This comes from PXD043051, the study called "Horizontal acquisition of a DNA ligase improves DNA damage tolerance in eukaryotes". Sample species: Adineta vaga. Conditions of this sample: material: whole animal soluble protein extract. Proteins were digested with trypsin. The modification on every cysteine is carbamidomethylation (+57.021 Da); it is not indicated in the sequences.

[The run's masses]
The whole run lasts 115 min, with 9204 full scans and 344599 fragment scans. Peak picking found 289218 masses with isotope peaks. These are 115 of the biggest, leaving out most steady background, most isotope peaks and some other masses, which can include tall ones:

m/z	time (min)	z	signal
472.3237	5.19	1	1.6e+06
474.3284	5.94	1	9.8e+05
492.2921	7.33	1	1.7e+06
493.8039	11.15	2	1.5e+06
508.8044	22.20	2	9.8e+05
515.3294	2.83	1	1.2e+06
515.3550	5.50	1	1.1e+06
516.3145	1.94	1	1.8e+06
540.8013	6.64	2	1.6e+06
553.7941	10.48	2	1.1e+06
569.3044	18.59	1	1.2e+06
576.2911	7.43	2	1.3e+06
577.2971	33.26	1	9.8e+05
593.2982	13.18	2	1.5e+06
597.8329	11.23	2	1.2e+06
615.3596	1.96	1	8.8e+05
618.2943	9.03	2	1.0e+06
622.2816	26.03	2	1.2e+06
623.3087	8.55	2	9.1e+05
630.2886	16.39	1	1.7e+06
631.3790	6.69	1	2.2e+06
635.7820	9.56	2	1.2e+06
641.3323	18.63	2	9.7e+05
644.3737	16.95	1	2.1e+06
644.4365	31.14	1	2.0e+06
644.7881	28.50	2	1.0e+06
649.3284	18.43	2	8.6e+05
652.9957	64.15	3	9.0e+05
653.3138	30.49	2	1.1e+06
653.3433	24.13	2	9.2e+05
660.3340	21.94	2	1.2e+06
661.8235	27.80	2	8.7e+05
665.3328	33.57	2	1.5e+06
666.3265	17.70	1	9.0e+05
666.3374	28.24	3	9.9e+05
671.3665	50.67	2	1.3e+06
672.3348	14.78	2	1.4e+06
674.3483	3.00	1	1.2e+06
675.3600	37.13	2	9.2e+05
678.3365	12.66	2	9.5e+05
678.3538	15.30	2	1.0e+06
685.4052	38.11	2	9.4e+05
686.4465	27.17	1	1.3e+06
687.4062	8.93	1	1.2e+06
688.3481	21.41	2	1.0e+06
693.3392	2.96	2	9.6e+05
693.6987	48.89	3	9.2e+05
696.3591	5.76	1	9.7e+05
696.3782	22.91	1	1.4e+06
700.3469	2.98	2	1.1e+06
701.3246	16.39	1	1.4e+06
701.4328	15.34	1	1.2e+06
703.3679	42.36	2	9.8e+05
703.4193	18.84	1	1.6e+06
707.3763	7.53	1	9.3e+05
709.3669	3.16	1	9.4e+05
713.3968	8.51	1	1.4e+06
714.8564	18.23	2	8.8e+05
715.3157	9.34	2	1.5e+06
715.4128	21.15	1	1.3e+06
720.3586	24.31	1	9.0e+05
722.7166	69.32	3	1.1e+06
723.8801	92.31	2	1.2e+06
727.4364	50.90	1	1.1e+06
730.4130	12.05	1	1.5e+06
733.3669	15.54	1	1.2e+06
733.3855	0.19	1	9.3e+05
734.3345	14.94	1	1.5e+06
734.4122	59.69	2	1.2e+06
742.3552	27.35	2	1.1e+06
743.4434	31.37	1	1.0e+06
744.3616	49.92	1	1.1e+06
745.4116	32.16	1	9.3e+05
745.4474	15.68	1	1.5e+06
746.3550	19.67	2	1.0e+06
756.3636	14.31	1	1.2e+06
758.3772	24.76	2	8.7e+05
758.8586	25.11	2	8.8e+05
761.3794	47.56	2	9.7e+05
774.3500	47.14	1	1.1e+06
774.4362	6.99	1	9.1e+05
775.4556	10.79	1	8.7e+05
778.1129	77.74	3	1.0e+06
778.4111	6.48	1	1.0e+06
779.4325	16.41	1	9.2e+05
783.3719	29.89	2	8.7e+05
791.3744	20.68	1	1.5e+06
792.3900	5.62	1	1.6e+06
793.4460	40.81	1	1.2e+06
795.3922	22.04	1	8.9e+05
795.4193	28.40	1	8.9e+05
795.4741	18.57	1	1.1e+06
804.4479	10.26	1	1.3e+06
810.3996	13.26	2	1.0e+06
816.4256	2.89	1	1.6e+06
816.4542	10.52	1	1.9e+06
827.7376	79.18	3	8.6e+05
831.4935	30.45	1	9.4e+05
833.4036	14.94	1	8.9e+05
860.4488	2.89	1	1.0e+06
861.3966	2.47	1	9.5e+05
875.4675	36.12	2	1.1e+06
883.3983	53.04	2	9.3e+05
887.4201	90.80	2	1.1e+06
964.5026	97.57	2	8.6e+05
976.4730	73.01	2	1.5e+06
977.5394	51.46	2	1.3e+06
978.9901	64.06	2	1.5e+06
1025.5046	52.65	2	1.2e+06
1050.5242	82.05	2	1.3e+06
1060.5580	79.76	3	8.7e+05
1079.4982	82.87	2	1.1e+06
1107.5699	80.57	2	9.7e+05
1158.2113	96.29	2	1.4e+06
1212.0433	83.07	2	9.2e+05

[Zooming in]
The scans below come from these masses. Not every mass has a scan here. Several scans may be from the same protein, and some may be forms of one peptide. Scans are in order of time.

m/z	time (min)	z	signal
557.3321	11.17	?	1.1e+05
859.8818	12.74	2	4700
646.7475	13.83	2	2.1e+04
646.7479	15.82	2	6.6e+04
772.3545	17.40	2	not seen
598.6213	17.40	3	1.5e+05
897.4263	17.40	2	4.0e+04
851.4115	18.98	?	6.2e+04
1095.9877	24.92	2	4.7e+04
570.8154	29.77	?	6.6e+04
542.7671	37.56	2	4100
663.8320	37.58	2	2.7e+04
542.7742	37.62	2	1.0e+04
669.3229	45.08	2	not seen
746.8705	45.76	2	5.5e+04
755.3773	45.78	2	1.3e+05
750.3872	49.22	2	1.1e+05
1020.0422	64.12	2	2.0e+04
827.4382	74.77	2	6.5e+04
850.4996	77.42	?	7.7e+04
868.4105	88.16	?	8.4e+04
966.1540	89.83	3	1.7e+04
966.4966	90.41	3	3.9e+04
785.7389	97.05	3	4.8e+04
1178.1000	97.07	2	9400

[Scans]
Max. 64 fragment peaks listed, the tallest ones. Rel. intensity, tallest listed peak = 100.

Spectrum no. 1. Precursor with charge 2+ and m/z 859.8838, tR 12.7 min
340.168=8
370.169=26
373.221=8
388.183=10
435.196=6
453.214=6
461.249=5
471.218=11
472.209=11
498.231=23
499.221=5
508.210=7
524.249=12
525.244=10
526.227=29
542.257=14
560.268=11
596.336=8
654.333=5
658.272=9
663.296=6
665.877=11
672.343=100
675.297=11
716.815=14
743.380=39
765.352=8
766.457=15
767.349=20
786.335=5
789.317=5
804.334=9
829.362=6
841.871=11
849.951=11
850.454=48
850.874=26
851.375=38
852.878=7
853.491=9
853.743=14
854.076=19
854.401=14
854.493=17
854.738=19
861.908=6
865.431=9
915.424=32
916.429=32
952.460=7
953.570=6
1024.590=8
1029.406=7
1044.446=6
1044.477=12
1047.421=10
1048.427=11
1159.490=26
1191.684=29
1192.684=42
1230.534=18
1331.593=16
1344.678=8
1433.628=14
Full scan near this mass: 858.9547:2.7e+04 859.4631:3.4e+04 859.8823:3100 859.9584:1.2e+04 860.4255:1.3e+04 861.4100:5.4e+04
Assignments: 461.249 = y4; 672.343 = y6; 743.380 = y7; 1044.477 = y10; 1159.490 = y11; 1230.534 = y12; 1331.593 = y13; 716.815 = y14²⁺; 767.349 = y15²⁺; 388.183 = b4; 560.268 = b6; 675.297 = b7; 1047.421 = b11; 654.333 = y6-H2O; 370.169 = b4-H2O; 471.218 = b5-H2O; 472.209 = b5-NH3; 542.257 = b6-H2O; 658.272 = b7-NH3; 1029.406 = b11-H2O; 850.874 = parent-H2O²⁺; 851.375 = parent-NH3²⁺; 498.231 = internal-PNTAN; 1048.427 = b11 M+1
Best candidate: NATTTADDADAPNTANR (0.99)
Source protein: Globin domain-containing protein (EDS130_LOCUS15730, A0A814I066, Adineta ricciae)

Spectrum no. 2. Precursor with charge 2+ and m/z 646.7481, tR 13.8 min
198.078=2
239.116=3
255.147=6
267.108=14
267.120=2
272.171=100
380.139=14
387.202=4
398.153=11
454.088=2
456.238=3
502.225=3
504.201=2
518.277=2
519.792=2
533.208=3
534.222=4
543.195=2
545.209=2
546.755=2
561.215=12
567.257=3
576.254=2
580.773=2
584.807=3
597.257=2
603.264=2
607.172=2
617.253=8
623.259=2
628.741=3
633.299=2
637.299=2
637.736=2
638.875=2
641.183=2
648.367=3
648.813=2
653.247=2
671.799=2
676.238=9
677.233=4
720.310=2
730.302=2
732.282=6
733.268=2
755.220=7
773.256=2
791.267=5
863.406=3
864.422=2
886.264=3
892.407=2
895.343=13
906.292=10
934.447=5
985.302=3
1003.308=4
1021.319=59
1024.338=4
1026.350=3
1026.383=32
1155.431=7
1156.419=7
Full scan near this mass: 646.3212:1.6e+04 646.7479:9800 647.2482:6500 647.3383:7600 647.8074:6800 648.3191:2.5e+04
Assignments: 272.171 = y2; 387.202 = y3; 502.225 = y4; 617.253 = y5; 732.282 = y6; 895.343 = y7; 1026.383 = y8; 1155.431 = y9; 267.108 = b2; 398.153 = b3; 561.215 = b4; 676.238 = b5; 791.267 = b6; 906.292 = b7; 1021.319 = b8; 255.147 = y2-NH3; 380.139 = b3-H2O; 543.195 = b4-H2O; 773.256 = b6-H2O; 1003.308 = b8-H2O; 239.116 = a2; 637.736 = parent-H2O²⁺
Best candidate: HEMYDDDDPR (0.99)
Source protein: a variant or close relative of Uncharacterized protein (EDS130_LOCUS14208, A0A813X285, Adineta ricciae)

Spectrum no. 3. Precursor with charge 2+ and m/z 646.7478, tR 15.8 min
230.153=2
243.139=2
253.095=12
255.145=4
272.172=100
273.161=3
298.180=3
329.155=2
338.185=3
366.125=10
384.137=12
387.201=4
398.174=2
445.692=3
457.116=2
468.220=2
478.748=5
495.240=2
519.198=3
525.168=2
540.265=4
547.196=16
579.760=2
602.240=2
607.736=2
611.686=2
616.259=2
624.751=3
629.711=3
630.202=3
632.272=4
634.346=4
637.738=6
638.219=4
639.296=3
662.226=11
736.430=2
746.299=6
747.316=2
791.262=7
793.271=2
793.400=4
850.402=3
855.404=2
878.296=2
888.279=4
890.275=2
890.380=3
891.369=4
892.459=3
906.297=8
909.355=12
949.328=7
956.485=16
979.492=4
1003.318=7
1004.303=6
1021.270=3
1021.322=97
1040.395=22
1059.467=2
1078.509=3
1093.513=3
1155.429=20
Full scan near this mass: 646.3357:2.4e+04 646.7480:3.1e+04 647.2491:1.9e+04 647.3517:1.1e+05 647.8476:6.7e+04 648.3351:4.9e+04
Assignments: 272.172 = y2; 387.201 = y3; 746.299 = y6; 909.355 = y7; 1040.395 = y8; 1155.429 = y9; 253.095 = b2; 384.137 = b3; 547.196 = b4; 662.226 = b5; 791.262 = b6; 906.297 = b7; 1021.322 = b8; 255.145 = y2-NH3; 366.125 = b3-H2O; 888.279 = b7-H2O; 1003.318 = b8-H2O; 878.296 = a7; 637.738 = parent-H2O²⁺; 525.168 = internal-DMYD
Best candidate: HDMYDEDDPR (0.99)
Source protein: a variant or close relative of Uncharacterized protein (EDS130_LOCUS14208, A0A813X285, Adineta ricciae)

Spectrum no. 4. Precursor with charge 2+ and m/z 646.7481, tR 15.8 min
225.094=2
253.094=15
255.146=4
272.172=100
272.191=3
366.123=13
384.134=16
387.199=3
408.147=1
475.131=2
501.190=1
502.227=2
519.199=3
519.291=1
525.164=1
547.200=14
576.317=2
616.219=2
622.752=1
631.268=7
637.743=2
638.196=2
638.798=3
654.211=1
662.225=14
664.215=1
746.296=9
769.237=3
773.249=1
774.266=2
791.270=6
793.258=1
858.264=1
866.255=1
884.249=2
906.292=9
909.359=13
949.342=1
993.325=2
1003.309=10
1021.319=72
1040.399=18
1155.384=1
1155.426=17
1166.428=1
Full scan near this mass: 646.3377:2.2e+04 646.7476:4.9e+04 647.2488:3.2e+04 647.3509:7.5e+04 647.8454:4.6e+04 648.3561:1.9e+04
Same precursor as scan 3 and at about the same time. The peaks in common include scan 3's b7, b8, y2, y3, y6, y7, y8 and y9.
Assignments: 272.172 = y2; 387.199 = y3; 502.227 = y4; 631.268 = y5; 746.296 = y6; 909.359 = y7; 1040.399 = y8; 1155.426 = y9; 253.094 = b2; 384.134 = b3; 547.200 = b4; 662.225 = b5; 791.270 = b6; 906.292 = b7; 1021.319 = b8; 255.146 = y2-NH3; 366.123 = b3-H2O; 1003.309 = b8-H2O; 519.199 = a4; 993.325 = a8; 637.743 = parent-H2O²⁺; 475.131 = internal-DEDD; 525.164 = internal-DMYD
Best candidate: HDMYDEDDPR (0.99)
Source protein: a variant or close relative of Uncharacterized protein (EDS130_LOCUS14208, A0A813X285, Adineta ricciae)

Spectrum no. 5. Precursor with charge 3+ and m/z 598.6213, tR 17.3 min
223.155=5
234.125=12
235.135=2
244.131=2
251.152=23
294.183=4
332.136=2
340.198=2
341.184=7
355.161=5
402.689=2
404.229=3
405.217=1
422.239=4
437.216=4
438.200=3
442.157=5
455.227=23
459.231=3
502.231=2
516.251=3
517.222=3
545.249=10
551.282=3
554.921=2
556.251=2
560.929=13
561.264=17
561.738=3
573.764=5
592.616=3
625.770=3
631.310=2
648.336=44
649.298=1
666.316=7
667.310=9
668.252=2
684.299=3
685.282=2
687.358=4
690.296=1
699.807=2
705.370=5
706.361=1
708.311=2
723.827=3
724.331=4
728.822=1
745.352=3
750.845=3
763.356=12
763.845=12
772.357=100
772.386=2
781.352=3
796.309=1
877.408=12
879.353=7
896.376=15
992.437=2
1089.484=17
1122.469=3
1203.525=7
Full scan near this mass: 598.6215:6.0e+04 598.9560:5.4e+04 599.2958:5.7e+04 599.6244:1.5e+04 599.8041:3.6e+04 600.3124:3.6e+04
Assignments: 294.183 = y2; 422.239 = y3; 551.282 = y4; 648.336 = y5; 763.356 = y6; 877.408 = y7; 992.437 = y8; 1089.484 = y9; 545.249 = y9²⁺; 1203.525 = y10; 666.316 = y11²⁺; 723.827 = y12²⁺; 772.357 = y13²⁺; 560.929 = y14³⁺; 251.152 = b2; 705.370 = b6; 459.231 = b8²⁺; 516.251 = b9²⁺; 573.764 = b10²⁺; 750.845 = b13²⁺; 404.229 = y3-H2O; 405.217 = y3-NH3; 631.310 = y5-NH3; 745.352 = y6-H2O; 763.845 = y13-NH3²⁺; 687.358 = b6-H2O; 223.155 = a2; 592.616 = parent-H2O³⁺; 244.131 = internal-DK; 340.198 = internal-KNP; 341.184 = internal-PDK; 355.161 = internal-PEQ; 442.157 = internal-PDND; 455.227 = internal-PDKN; 502.231 = internal-PEQF; 667.310 = internal-PDKNPD; 668.252 = internal-PDNDPE; 561.264 = y14³⁺ M+1; 724.331 = y12²⁺ M+1
Best candidate: LHPDKNPDNDPEQFK (0.99)
Source protein: Uncharacterized protein (EDS130_LOCUS14208, A0A813X285, Adineta ricciae)

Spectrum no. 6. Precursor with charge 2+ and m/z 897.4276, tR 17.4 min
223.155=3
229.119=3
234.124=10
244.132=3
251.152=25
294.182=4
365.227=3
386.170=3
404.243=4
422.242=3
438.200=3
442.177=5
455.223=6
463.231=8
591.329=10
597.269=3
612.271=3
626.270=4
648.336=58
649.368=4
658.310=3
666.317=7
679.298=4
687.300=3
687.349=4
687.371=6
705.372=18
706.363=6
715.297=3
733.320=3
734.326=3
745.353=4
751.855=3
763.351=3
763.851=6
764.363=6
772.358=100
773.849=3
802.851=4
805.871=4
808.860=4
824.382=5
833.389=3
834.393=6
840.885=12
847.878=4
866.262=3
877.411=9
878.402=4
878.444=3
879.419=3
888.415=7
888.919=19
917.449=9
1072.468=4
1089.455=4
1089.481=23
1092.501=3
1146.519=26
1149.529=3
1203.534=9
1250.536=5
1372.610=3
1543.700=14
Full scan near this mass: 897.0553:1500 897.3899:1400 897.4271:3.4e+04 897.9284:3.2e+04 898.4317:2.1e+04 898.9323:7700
The same neutral mass as scan 5, in a different charge state and at about the same time. Shared peaks include scan 5's y3, y5, y6, y7, y9, y10, y11²⁺ and y13²⁺.
Assignments: 294.182 = y2; 422.242 = y3; 648.336 = y5; 763.351 = y6; 877.411 = y7; 1089.481 = y9; 1203.534 = y10; 666.317 = y11²⁺; 1543.700 = y13; 772.358 = y13²⁺; 840.885 = y14²⁺; 251.152 = b2; 463.231 = b4; 591.329 = b5; 705.372 = b6; 917.449 = b8; 1146.519 = b10; 1372.610 = b12; 824.382 = b14²⁺; 745.353 = y6-H2O; 1072.468 = y9-NH3; 763.851 = y13-NH3²⁺; 687.349 = b6-H2O; 223.155 = a2; 888.415 = parent-H2O²⁺; 888.919 = parent-NH3²⁺; 455.223 = internal-PDKN
Best candidate: LHPDKNPDNDPEQFK (0.99)
Source protein: Uncharacterized protein (EDS130_LOCUS14208, A0A813X285, Adineta ricciae)

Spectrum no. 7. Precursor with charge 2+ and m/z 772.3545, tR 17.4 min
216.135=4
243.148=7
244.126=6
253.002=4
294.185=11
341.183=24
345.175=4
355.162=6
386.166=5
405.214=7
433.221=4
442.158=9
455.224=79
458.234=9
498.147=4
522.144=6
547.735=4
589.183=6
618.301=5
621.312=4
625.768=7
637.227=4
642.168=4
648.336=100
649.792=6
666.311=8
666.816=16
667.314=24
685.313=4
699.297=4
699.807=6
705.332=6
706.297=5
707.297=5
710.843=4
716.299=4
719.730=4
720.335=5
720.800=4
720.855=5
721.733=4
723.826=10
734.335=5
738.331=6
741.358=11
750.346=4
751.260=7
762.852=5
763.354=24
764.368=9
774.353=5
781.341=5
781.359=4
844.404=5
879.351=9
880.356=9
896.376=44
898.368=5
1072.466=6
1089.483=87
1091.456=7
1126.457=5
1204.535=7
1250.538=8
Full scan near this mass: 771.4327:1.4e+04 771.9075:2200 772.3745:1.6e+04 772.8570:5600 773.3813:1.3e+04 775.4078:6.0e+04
Compared with scan 6, the neutral mass is about 250.15 Da lighter. Recurring here: scan 6's y2, y5, y6, y9 and y11²⁺. Moved by the same mass, divided by the ion's charge: scan 6's b5 to 341.183 (b3 here), b6 to 455.224 (b4 here), b8 to 667.314 (b6 here), b10 to 896.376 (b8 here), b14²⁺ to 699.297 (b12²⁺ here).
Assignments: 294.185 = y2; 648.336 = y5; 763.354 = y6; 1089.483 = y9; 666.311 = y11²⁺; 723.826 = y12²⁺; 341.183 = b3; 455.224 = b4; 667.314 = b6; 781.341 = b7; 896.376 = b8; 1250.538 = b11; 625.768 = b11²⁺; 699.297 = b12²⁺; 405.214 = y3-NH3; 1072.466 = y9-NH3; 879.351 = b8-NH3; 355.162 = internal-PEQ; 442.158 = internal-PDND; 880.356 = b8-NH3 M+1
Best candidate: PDKNPDNDPEQFK (0.99)
Source protein: Uncharacterized protein (EDS130_LOCUS14208, A0A813X285, Adineta ricciae)

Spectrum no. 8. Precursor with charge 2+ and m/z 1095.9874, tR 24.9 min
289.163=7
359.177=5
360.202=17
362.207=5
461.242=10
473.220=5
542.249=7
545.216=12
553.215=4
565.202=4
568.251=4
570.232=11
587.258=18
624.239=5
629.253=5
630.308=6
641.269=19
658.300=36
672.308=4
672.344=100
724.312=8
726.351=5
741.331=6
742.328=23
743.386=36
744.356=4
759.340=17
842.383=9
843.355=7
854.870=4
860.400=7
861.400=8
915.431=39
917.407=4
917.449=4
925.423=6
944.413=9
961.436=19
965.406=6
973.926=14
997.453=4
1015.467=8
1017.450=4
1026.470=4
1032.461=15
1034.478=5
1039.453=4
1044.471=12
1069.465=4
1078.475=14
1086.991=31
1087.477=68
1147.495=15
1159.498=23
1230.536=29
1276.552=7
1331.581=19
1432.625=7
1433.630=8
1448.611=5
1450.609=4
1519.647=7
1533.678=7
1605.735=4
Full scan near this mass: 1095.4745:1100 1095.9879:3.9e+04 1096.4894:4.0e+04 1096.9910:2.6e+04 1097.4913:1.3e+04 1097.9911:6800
Assignments: -
Best candidate: not identified

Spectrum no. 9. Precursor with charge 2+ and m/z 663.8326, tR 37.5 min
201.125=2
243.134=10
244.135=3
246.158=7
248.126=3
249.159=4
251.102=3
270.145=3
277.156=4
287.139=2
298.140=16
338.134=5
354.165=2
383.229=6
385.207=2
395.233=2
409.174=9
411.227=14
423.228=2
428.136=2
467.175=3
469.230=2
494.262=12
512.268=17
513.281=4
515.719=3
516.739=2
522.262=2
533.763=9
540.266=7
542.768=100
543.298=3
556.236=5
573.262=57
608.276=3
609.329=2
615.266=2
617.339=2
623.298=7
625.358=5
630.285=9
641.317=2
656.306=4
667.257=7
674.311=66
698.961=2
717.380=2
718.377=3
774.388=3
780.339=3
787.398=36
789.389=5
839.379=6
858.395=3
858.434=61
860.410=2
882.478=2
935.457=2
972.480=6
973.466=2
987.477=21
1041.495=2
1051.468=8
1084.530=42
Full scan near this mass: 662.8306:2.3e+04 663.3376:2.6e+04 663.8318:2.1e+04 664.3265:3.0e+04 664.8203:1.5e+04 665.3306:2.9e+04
Assignments: 246.158 = y2; 573.262 = y5; 674.311 = y6; 787.398 = y7; 858.434 = y8; 987.477 = y9; 1084.530 = y10; 542.768 = y10²⁺; 243.134 = b2; 469.230 = b4; 540.266 = b5; 556.236 = y5-NH3; 656.306 = y6-H2O; 533.763 = y10-H2O²⁺; 522.262 = b5-H2O; 298.140 = internal-PEA; 383.229 = internal-ALTP; 411.227 = internal-PEAL; 609.329 = internal-PEALTP; 244.135 = b2 M+1
Best candidate: IEPEALTPDDAR (0.99)
Source protein: Globin domain-containing protein (EDS130_LOCUS15730, A0A814I066, Adineta ricciae)

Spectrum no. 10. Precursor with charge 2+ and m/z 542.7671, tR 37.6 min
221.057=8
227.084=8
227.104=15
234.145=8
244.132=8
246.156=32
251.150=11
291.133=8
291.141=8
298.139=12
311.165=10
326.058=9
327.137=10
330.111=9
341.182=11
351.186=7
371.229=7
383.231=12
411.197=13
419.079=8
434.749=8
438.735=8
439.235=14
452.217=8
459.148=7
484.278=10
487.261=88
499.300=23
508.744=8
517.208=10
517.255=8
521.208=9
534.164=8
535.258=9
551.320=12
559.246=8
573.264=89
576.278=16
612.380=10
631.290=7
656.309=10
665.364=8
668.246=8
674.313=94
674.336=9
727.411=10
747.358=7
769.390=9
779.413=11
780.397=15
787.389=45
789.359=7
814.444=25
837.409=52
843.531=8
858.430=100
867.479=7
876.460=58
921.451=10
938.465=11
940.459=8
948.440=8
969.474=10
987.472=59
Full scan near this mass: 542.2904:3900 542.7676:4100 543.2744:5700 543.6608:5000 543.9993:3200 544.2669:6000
Relative to scan 9, the neutral mass is about 242.13 Da lighter. The peaks in common include scan 9's y2, y5, y6, y7, y8 and y9. Shifted by that mass: scan 9's b4 to 227.104 (b2 here), b5 to 298.139 (b3 here).
Assignments: 246.156 = y2; 573.264 = y5; 674.313 = y6; 787.389 = y7; 858.430 = y8; 987.472 = y9; 227.104 = b2; 298.139 = b3; 656.309 = y6-H2O; 769.390 = y7-H2O; 969.474 = y9-H2O; 383.231 = internal-ALTP
Best candidate: PEALTPDDAR (0.99)
Source protein: Globin domain-containing protein (EDS130_LOCUS15730, A0A814I066, Adineta ricciae)

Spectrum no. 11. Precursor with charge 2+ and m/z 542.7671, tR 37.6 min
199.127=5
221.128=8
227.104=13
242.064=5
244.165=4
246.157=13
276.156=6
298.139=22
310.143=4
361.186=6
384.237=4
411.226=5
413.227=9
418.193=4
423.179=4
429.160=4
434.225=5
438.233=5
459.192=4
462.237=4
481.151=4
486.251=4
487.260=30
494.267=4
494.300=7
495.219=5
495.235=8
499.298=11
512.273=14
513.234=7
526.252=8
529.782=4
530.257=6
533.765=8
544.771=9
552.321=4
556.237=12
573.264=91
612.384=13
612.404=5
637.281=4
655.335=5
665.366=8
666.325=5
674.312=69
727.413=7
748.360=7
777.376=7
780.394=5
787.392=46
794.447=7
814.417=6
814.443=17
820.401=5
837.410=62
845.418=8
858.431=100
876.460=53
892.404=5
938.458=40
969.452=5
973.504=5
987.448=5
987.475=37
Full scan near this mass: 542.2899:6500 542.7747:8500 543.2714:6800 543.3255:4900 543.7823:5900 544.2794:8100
The same precursor as scan 10 and at about the same time. Recurring here: that scan's b2, b3, y2, y5, y6, y7, y8 and y9.
Assignments: 246.157 = y2; 361.186 = y3; 573.264 = y5; 674.312 = y6; 787.392 = y7; 858.431 = y8; 987.475 = y9; 227.104 = b2; 298.139 = b3; 411.226 = b4; 512.273 = b5; 459.192 = y4-NH3; 556.237 = y5-NH3; 969.452 = y9-H2O; 494.267 = b5-H2O; 892.404 = b9-H2O; 533.765 = parent-H2O²⁺; 429.160 = internal-TPDD
Best candidate: PEALTPDDAR (0.99)
Source protein: Globin domain-containing protein (EDS130_LOCUS15730, A0A814I066, Adineta ricciae)

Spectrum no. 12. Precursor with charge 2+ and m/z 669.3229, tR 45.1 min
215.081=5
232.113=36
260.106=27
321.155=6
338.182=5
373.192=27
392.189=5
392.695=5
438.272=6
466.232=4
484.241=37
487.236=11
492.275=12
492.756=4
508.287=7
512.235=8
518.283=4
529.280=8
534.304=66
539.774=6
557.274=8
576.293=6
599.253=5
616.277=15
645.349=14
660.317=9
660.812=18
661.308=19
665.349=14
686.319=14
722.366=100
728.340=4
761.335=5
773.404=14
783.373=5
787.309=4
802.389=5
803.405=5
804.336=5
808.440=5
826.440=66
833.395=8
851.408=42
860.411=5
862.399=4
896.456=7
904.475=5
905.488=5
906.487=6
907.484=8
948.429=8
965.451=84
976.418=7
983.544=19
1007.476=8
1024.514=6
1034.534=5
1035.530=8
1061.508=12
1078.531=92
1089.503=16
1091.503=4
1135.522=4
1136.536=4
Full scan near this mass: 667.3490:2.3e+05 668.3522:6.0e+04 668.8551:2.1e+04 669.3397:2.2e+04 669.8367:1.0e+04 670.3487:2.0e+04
Assignments: 338.182 = y2; 534.304 = y4; 665.349 = y5; 722.366 = y6; 851.408 = y7; 965.451 = y8; 1078.531 = y9; 539.774 = y9²⁺; 260.106 = b2; 373.192 = b3; 487.236 = b4; 616.277 = b5; 804.336 = b7; 321.155 = y2-NH3; 833.395 = y7-H2O; 948.429 = y8-NH3; 1061.508 = y9-NH3; 599.253 = b5-NH3; 787.309 = b7-NH3; 232.113 = a2; 660.317 = parent-H2O²⁺; 660.812 = parent-NH3²⁺; 661.308 = parent-NH3²⁺ M+1
Best candidate: CVLNEGMPVYR (0.99)
Source protein: a variant or close relative of Uncharacterized protein (EDS130_LOCUS14208, A0A813X285, Adineta ricciae)

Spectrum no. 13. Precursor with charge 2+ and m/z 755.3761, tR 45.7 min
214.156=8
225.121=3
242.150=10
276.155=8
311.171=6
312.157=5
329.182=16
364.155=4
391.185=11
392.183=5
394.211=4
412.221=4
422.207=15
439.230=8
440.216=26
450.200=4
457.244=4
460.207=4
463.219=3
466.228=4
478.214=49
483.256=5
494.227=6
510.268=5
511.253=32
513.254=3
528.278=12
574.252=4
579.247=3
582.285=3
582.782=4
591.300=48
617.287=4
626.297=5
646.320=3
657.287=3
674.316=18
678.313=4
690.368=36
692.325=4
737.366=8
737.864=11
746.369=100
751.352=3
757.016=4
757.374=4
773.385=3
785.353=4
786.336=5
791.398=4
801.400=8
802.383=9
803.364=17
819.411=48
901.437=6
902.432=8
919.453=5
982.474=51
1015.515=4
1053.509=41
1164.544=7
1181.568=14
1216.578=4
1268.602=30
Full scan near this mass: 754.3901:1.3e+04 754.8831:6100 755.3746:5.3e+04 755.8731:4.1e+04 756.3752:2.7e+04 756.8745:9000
Assignments: 276.155 = y2; 391.185 = y3; 478.214 = y4; 591.300 = y5; 690.368 = y6; 819.411 = y7; 982.474 = y8; 1053.509 = y9; 1181.568 = y10; 1268.602 = y11; 242.150 = b2; 329.182 = b3; 457.244 = b4; 528.278 = b5; 919.453 = b8; 460.207 = y4-H2O; 801.400 = y7-H2O; 1164.544 = y10-NH3; 582.285 = y10-H2O²⁺; 626.297 = y11-NH3²⁺; 225.121 = b2-NH3; 311.171 = b3-H2O; 312.157 = b3-NH3; 439.230 = b4-H2O; 440.216 = b4-NH3; 510.268 = b5-H2O; 511.253 = b5-NH3; 674.316 = b6-NH3; 803.364 = b7-NH3; 901.437 = b8-H2O; 902.432 = b8-NH3; 1015.515 = b9-NH3; 1216.578 = b11-H2O; 214.156 = a2; 746.369 = parent-H2O²⁺; 392.183 = internal-YEV; 450.200 = internal-SQAY; 463.219 = internal-AYEV; 582.782 = y10-H2O²⁺ M+1
Best candidate: QLSQAYEVLSDEK (0.99)
Source protein: Uncharacterized protein (EDS130_LOCUS14208, A0A813X285, Adineta ricciae)

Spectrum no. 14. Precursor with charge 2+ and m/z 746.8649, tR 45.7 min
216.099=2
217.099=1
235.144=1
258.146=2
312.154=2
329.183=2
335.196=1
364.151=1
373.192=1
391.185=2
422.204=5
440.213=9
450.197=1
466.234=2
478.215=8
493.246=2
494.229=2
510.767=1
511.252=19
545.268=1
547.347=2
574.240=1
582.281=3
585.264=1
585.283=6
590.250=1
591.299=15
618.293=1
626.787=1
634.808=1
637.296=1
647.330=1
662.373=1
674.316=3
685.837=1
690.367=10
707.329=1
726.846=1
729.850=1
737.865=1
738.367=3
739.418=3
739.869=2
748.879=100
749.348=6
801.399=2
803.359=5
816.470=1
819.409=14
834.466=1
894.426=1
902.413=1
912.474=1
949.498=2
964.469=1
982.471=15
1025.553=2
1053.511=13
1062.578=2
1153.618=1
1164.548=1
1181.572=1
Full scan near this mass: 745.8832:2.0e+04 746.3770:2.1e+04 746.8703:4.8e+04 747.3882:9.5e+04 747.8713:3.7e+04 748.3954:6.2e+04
Against scan 13, this peptide measures about 17.02 Da lighter. The peaks in common include scan 13's y3, y4, y5, y6, y7, y8, y9 and y10. Shifted by that mass: scan 13's b3 to 312.154, b4 to 440.213, b5 to 511.252.
Assignments: 391.185 = y3; 478.215 = y4; 591.299 = y5; 690.367 = y6; 819.409 = y7; 982.471 = y8; 1053.511 = y9; 1181.572 = y10; 634.808 = y11²⁺; 312.154 = b3; 440.213 = b4; 511.252 = b5; 674.316 = b6; 803.359 = b7; 258.146 = y2-H2O; 801.399 = y7-H2O; 964.469 = y8-H2O; 1164.548 = y10-NH3; 582.281 = y10-H2O²⁺; 422.204 = b4-H2O; 493.246 = b5-H2O; 494.229 = b5-NH3; 737.865 = parent-H2O²⁺; 216.099 = internal-SQ; 329.183 = internal-LSQ; 364.151 = internal-AYE; 450.197 = internal-SQAY
Best candidate: (pyro)-QLSQAYEVLSDEK (0.99)
Source protein: Uncharacterized protein (EDS130_LOCUS14208, A0A813X285, Adineta ricciae)

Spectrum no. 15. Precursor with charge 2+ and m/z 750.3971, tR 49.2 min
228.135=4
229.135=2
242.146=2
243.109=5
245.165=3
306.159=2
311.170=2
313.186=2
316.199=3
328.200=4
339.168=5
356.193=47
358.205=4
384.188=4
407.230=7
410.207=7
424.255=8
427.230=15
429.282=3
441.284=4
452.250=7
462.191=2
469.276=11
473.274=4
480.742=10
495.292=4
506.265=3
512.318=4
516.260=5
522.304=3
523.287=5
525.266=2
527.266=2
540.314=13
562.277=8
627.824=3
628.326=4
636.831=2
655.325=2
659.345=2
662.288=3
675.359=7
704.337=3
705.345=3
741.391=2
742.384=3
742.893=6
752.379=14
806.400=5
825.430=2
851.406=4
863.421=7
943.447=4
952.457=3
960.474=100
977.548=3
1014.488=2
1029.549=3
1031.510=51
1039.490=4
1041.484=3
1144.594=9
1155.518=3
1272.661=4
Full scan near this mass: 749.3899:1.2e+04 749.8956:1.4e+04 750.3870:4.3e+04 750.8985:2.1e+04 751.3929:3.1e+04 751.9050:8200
Assignments: 306.159 = y2; 562.277 = y4; 675.359 = y5; 806.400 = y6; 863.421 = y7; 960.474 = y8; 480.742 = y8²⁺; 1031.510 = y9; 516.260 = y9²⁺; 1144.594 = y10; 1272.661 = y11; 636.831 = y11²⁺; 228.135 = b2; 356.193 = b3; 469.276 = b4; 540.314 = b5; 825.430 = b8; 943.447 = y8-NH3; 1014.488 = y9-NH3; 339.168 = b3-NH3; 452.250 = b4-NH3; 522.304 = b5-H2O; 523.287 = b5-NH3; 328.200 = a3; 441.284 = a4; 512.318 = a5; 741.391 = parent-H2O²⁺; 243.109 = internal-NQ; 313.186 = internal-QIA; 427.230 = internal-NQIA; 527.266 = internal-PGMIQ; 655.325 = internal-PGMIQQ
Best candidate: INQIAPGMIQQMR (0.99)
Source protein: a variant or close relative of Uncharacterized protein (EDS130_LOCUS14208, A0A813X285, Adineta ricciae)

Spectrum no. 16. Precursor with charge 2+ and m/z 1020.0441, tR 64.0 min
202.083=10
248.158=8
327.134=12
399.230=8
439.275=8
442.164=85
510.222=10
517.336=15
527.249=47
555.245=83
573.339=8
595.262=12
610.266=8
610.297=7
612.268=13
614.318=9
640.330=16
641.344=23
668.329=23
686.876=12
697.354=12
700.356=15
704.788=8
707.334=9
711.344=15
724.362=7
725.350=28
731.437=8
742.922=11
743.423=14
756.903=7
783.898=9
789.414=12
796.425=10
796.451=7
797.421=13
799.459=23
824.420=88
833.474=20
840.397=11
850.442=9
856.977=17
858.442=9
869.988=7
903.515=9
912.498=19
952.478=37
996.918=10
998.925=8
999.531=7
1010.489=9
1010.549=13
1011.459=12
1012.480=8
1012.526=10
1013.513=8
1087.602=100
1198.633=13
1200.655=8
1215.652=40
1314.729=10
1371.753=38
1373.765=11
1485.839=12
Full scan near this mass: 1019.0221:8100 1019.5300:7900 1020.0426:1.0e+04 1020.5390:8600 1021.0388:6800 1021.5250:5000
Assignments: -
Best candidate: not identified

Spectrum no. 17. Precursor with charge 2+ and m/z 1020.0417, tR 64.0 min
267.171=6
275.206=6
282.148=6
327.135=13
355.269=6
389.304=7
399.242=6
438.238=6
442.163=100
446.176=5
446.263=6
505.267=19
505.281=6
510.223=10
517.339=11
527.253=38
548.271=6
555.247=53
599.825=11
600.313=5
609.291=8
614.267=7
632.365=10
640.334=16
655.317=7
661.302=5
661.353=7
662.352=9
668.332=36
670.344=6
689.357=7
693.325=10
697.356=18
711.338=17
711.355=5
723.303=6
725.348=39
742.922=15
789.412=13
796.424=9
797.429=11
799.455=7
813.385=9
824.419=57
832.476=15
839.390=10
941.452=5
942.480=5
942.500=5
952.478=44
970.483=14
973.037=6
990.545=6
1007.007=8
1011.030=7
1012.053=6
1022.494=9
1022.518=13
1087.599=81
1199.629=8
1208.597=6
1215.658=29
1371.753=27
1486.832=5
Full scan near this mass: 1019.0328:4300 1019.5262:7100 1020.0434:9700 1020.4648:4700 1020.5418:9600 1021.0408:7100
Assignments: -
Best candidate: unidentified

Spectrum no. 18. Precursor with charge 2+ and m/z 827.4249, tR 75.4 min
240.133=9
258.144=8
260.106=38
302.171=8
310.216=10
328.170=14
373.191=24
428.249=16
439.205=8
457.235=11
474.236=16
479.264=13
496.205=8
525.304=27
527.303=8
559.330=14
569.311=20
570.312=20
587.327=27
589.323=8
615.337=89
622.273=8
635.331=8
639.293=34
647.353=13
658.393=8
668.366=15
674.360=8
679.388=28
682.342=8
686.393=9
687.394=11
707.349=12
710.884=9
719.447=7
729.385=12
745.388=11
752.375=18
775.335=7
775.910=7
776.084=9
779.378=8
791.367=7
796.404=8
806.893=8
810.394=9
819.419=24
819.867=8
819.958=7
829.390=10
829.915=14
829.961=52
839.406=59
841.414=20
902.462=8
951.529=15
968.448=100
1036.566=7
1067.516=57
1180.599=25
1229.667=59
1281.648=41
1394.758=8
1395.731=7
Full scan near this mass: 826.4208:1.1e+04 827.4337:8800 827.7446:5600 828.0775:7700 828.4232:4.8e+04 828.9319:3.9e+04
Assignments: 479.264 = y4; 639.293 = y5; 752.375 = y6; 1067.516 = y9; 1180.599 = y10; 1281.648 = y11; 260.106 = b2; 373.191 = b3; 474.236 = b4; 587.327 = b5; 902.462 = b8; 258.144 = y2-NH3; 622.273 = y5-NH3; 569.311 = b5-H2O; 559.330 = a5
Best candidate: MQITLTE(me)ALCGFQK (0.85)
Source protein: a variant or close relative of Uncharacterized protein (EDS130_LOCUS14208, A0A813X285, Adineta ricciae)

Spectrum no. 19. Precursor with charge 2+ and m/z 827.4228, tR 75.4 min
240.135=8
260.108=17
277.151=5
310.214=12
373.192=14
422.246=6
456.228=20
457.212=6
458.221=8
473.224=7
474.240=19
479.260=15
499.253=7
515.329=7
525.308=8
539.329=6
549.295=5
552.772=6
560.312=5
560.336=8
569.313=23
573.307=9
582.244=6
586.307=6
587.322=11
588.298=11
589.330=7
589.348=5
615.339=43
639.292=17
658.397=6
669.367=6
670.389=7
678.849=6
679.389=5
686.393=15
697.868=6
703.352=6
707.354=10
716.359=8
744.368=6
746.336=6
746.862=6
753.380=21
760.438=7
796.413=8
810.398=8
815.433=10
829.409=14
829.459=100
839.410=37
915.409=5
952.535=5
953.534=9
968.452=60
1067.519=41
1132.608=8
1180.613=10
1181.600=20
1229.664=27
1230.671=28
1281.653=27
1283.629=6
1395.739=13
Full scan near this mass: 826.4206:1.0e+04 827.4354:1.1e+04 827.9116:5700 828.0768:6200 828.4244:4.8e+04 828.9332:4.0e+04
Same precursor as scan 18 and at about the same time. The peaks in common include scan 18's b3, b4, b5, y4, y5, y9, y10 and y11.
Assignments: 422.246 = y3; 479.260 = y4; 639.292 = y5; 1067.519 = y9; 1180.613 = y10; 1281.653 = y11; 697.868 = y12²⁺; 260.108 = b2; 373.192 = b3; 474.240 = b4; 587.322 = b5; 753.380 = y13-NH3²⁺; 456.228 = b4-H2O; 457.212 = b4-NH3; 569.313 = b5-H2O
Best candidate: MQITLTE(me)ALCGFQK (0.85)
Source protein: a variant or close relative of Uncharacterized protein (EDS130_LOCUS14208, A0A813X285, Adineta ricciae)

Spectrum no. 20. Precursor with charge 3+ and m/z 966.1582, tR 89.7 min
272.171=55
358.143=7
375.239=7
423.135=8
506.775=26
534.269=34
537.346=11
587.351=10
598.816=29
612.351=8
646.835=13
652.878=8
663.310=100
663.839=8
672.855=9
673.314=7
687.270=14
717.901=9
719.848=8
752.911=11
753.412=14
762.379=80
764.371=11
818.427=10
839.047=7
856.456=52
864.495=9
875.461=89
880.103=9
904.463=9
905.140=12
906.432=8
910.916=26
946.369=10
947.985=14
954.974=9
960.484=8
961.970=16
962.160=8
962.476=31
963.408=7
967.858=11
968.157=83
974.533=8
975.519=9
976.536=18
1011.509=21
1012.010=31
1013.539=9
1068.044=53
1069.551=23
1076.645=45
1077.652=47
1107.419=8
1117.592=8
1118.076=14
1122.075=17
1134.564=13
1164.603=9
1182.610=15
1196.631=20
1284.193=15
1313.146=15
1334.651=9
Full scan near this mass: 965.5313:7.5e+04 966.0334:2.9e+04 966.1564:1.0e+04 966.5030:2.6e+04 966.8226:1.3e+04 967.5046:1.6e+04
Assignments: 272.171 = y2; 534.269 = y4; 663.310 = y5; 762.379 = y6; 875.461 = y7; 974.533 = y8; 1134.564 = y9; 752.911 = b14²⁺; 961.970 = b17²⁺; 1011.509 = b18²⁺; 1068.044 = b19²⁺; 1117.592 = b20²⁺; 1313.146 = b23²⁺; 960.484 = parent-NH3³⁺; 753.412 = b14²⁺ M+1; 962.476 = b17²⁺ M+1; 1012.010 = b18²⁺ M+1
Best candidate: LLPARAPVQIPM(ox)NSEECVLVEFDPR (0.90)
Source protein: a variant or close relative of Uncharacterized protein (EDS130_LOCUS14208, A0A813X285, Adineta ricciae)

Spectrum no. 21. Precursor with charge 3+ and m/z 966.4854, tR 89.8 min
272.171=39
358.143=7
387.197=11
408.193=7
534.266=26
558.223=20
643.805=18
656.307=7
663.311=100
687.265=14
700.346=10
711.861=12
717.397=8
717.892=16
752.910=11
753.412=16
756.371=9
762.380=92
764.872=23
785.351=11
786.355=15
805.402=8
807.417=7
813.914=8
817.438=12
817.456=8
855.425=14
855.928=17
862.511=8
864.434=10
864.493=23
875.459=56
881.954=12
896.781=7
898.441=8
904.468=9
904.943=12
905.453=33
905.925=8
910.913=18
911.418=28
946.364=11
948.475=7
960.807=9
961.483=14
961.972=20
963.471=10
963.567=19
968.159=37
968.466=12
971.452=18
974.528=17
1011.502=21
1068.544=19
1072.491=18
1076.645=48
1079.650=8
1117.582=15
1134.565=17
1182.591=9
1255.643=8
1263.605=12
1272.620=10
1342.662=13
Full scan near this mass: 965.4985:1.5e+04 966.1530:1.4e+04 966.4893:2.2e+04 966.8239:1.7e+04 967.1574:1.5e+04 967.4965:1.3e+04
Against scan 20, the neutral mass is about 0.98 Da heavier. Shared peaks include scan 20's y2, y4, y5, y6, y7, y8 and y9. Moved by the same mass, divided by the ion's charge: scan 20's b14²⁺ to 753.412, b19²⁺ to 1068.544.
Assignments: 272.171 = y2; 387.197 = y3; 534.266 = y4; 663.311 = y5; 762.380 = y6; 875.459 = y7; 974.528 = y8; 1134.565 = y9; 1263.605 = y10; 911.418 = y15²⁺; 963.567 = b9; 1076.645 = b10; 753.412 = b14²⁺; 1068.544 = b19²⁺; 1182.591 = b21²⁺; 960.807 = parent-NH3³⁺
Best candidate: LLPARAP(ox)VQ(deam)IPMNSEECVLVEFDPR (0.50); LLP(ox)ARAPVQ(deam)IPMNSEECVLVEFDPR (0.45)
Source protein: a variant or close relative of Uncharacterized protein (EDS130_LOCUS14208, A0A813X285, Adineta ricciae)

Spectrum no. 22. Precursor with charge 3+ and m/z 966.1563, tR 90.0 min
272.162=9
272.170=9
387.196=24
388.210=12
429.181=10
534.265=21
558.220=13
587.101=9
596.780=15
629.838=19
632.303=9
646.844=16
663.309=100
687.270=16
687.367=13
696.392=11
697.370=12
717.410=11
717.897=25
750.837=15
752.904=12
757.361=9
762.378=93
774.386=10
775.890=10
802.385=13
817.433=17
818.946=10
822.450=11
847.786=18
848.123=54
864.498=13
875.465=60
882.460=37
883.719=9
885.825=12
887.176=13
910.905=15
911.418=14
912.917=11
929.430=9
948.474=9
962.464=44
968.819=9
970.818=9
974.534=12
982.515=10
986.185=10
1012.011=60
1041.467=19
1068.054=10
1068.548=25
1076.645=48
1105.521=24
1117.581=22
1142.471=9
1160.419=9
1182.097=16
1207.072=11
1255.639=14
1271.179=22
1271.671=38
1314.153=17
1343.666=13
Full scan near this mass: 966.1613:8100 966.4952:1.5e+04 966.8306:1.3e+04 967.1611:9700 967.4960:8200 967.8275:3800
The same precursor as scan 20 and at about the same time. The peaks in common include that scan's b19²⁺, b20²⁺, y2, y4, y5, y6, y7 and y8.
Assignments: 272.170 = y2; 387.196 = y3; 534.265 = y4; 663.309 = y5; 762.378 = y6; 875.465 = y7; 974.534 = y8; 632.303 = y10²⁺; 752.904 = b14²⁺; 817.433 = b15²⁺; 1068.054 = b19²⁺; 1117.581 = b20²⁺; 1182.097 = b21²⁺; 1255.639 = b22²⁺; 910.905 = y15-NH3²⁺
Best candidate: LLPARAPVQIPM(ox)NSEECVLVEFDPR (0.90)
Source protein: a variant or close relative of Uncharacterized protein (EDS130_LOCUS14208, A0A813X285, Adineta ricciae)

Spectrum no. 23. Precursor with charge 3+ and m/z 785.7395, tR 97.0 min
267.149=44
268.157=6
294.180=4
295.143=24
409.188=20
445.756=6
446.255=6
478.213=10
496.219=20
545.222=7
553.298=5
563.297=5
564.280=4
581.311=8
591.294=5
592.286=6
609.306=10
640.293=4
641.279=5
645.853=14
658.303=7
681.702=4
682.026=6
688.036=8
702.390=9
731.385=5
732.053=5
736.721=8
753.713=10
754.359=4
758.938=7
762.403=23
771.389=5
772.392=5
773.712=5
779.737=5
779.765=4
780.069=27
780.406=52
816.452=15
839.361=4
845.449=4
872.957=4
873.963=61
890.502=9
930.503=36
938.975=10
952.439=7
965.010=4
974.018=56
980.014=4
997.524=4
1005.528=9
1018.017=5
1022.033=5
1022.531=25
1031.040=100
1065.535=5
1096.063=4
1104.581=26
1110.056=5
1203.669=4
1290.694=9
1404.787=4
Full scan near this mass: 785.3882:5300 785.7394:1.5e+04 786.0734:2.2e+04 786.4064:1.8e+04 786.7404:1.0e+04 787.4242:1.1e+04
Assignments: 294.180 = y2; 762.403 = y6; 890.502 = y7; 445.756 = y7²⁺; 1005.528 = y8; 1104.581 = y9; 1203.669 = y10; 1290.694 = y11; 645.853 = y11²⁺; 702.390 = y12²⁺; 758.938 = y13²⁺; 816.452 = y14²⁺; 873.963 = y15²⁺; 930.503 = y16²⁺; 974.018 = y17²⁺; 1031.040 = y18²⁺; 736.721 = y19³⁺; 295.143 = b2; 409.188 = b3; 496.219 = b4; 609.306 = b5; 839.361 = b7; 952.439 = b8; 1065.535 = b9; 965.010 = y17-H2O²⁺; 1022.033 = y18-H2O²⁺; 478.213 = b4-H2O; 591.294 = b5-H2O; 592.286 = b5-NH3; 1022.531 = b18-H2O²⁺; 1096.063 = b19-H2O²⁺; 267.149 = a2; 581.311 = a5; 779.737 = parent-H2O³⁺; 780.069 = parent-NH3³⁺; 446.255 = y7²⁺ M+1; 780.406 = parent-NH3³⁺ M+1
Best candidate: FFNSLDDLISVVDKPEELFK (0.99)
Source protein: Globin domain-containing protein (EDS130_LOCUS15730, A0A814I066, Adineta ricciae)

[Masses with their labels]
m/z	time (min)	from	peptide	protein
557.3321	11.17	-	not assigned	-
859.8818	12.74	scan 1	NATTTADDADAPNTANR	Globin domain-containing protein (A0A814I066)
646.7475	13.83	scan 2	HEMYDDDDPR	a variant or close relative of Uncharacterized protein (A0A813X285)
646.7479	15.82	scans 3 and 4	HDMYDEDDPR	a variant or close relative of Uncharacterized protein (A0A813X285)
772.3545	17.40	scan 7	PDKNPDNDPEQFK	Uncharacterized protein (A0A813X285)
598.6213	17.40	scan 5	LHPDKNPDNDPEQFK	Uncharacterized protein (A0A813X285)
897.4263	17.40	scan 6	LHPDKNPDNDPEQFK	Uncharacterized protein (A0A813X285)
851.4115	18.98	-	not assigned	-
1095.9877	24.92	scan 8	not assigned	-
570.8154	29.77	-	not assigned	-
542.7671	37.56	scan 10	PEALTPDDAR	Globin domain-containing protein (A0A814I066)
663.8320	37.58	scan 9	IEPEALTPDDAR	Globin domain-containing protein (A0A814I066)
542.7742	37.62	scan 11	PEALTPDDAR	Globin domain-containing protein (A0A814I066)
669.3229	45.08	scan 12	CVLNEGMPVYR	a variant or close relative of Uncharacterized protein (A0A813X285)
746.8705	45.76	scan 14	(pyro)-QLSQAYEVLSDEK	Uncharacterized protein (A0A813X285)
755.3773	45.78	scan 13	QLSQAYEVLSDEK	Uncharacterized protein (A0A813X285)
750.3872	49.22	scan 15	INQIAPGMIQQMR	a variant or close relative of Uncharacterized protein (A0A813X285)
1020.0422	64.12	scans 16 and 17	not assigned	-
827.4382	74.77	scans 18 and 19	MQITLTE(me)ALCGFQK	a variant or close relative of Uncharacterized protein (A0A813X285)
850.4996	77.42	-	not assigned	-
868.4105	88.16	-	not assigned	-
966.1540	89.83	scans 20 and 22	LLPARAPVQIPM(ox)NSEECVLVEFDPR	a variant or close relative of Uncharacterized protein (A0A813X285)
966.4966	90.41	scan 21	LLPARAP(ox)VQ(deam)IPMNSEECVLVEFDPR (site uncertain)	a variant or close relative of Uncharacterized protein (A0A813X285)
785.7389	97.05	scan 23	FFNSLDDLISVVDKPEELFK	Globin domain-containing protein (A0A814I066)
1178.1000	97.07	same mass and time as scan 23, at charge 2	FFNSLDDLISVVDKPEELFK	Globin domain-containing protein (A0A814I066)

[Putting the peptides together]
- Scans 1, 9, 10, 11 and 23: 4 peptides of Globin domain-containing protein (EDS130_LOCUS15730, A0A814I066, Adineta ricciae). These scans cover residues 8-19, 64-80 and 92-111 of its 177 residues.
- Scans 2, 3, 4, 5, 6, 7, 12, 13, 14, 15, 18, 19, 20, 21 and 22: 9 peptides of Uncharacterized protein (EDS130_LOCUS14208, A0A813X285, Adineta ricciae) or of its close relatives.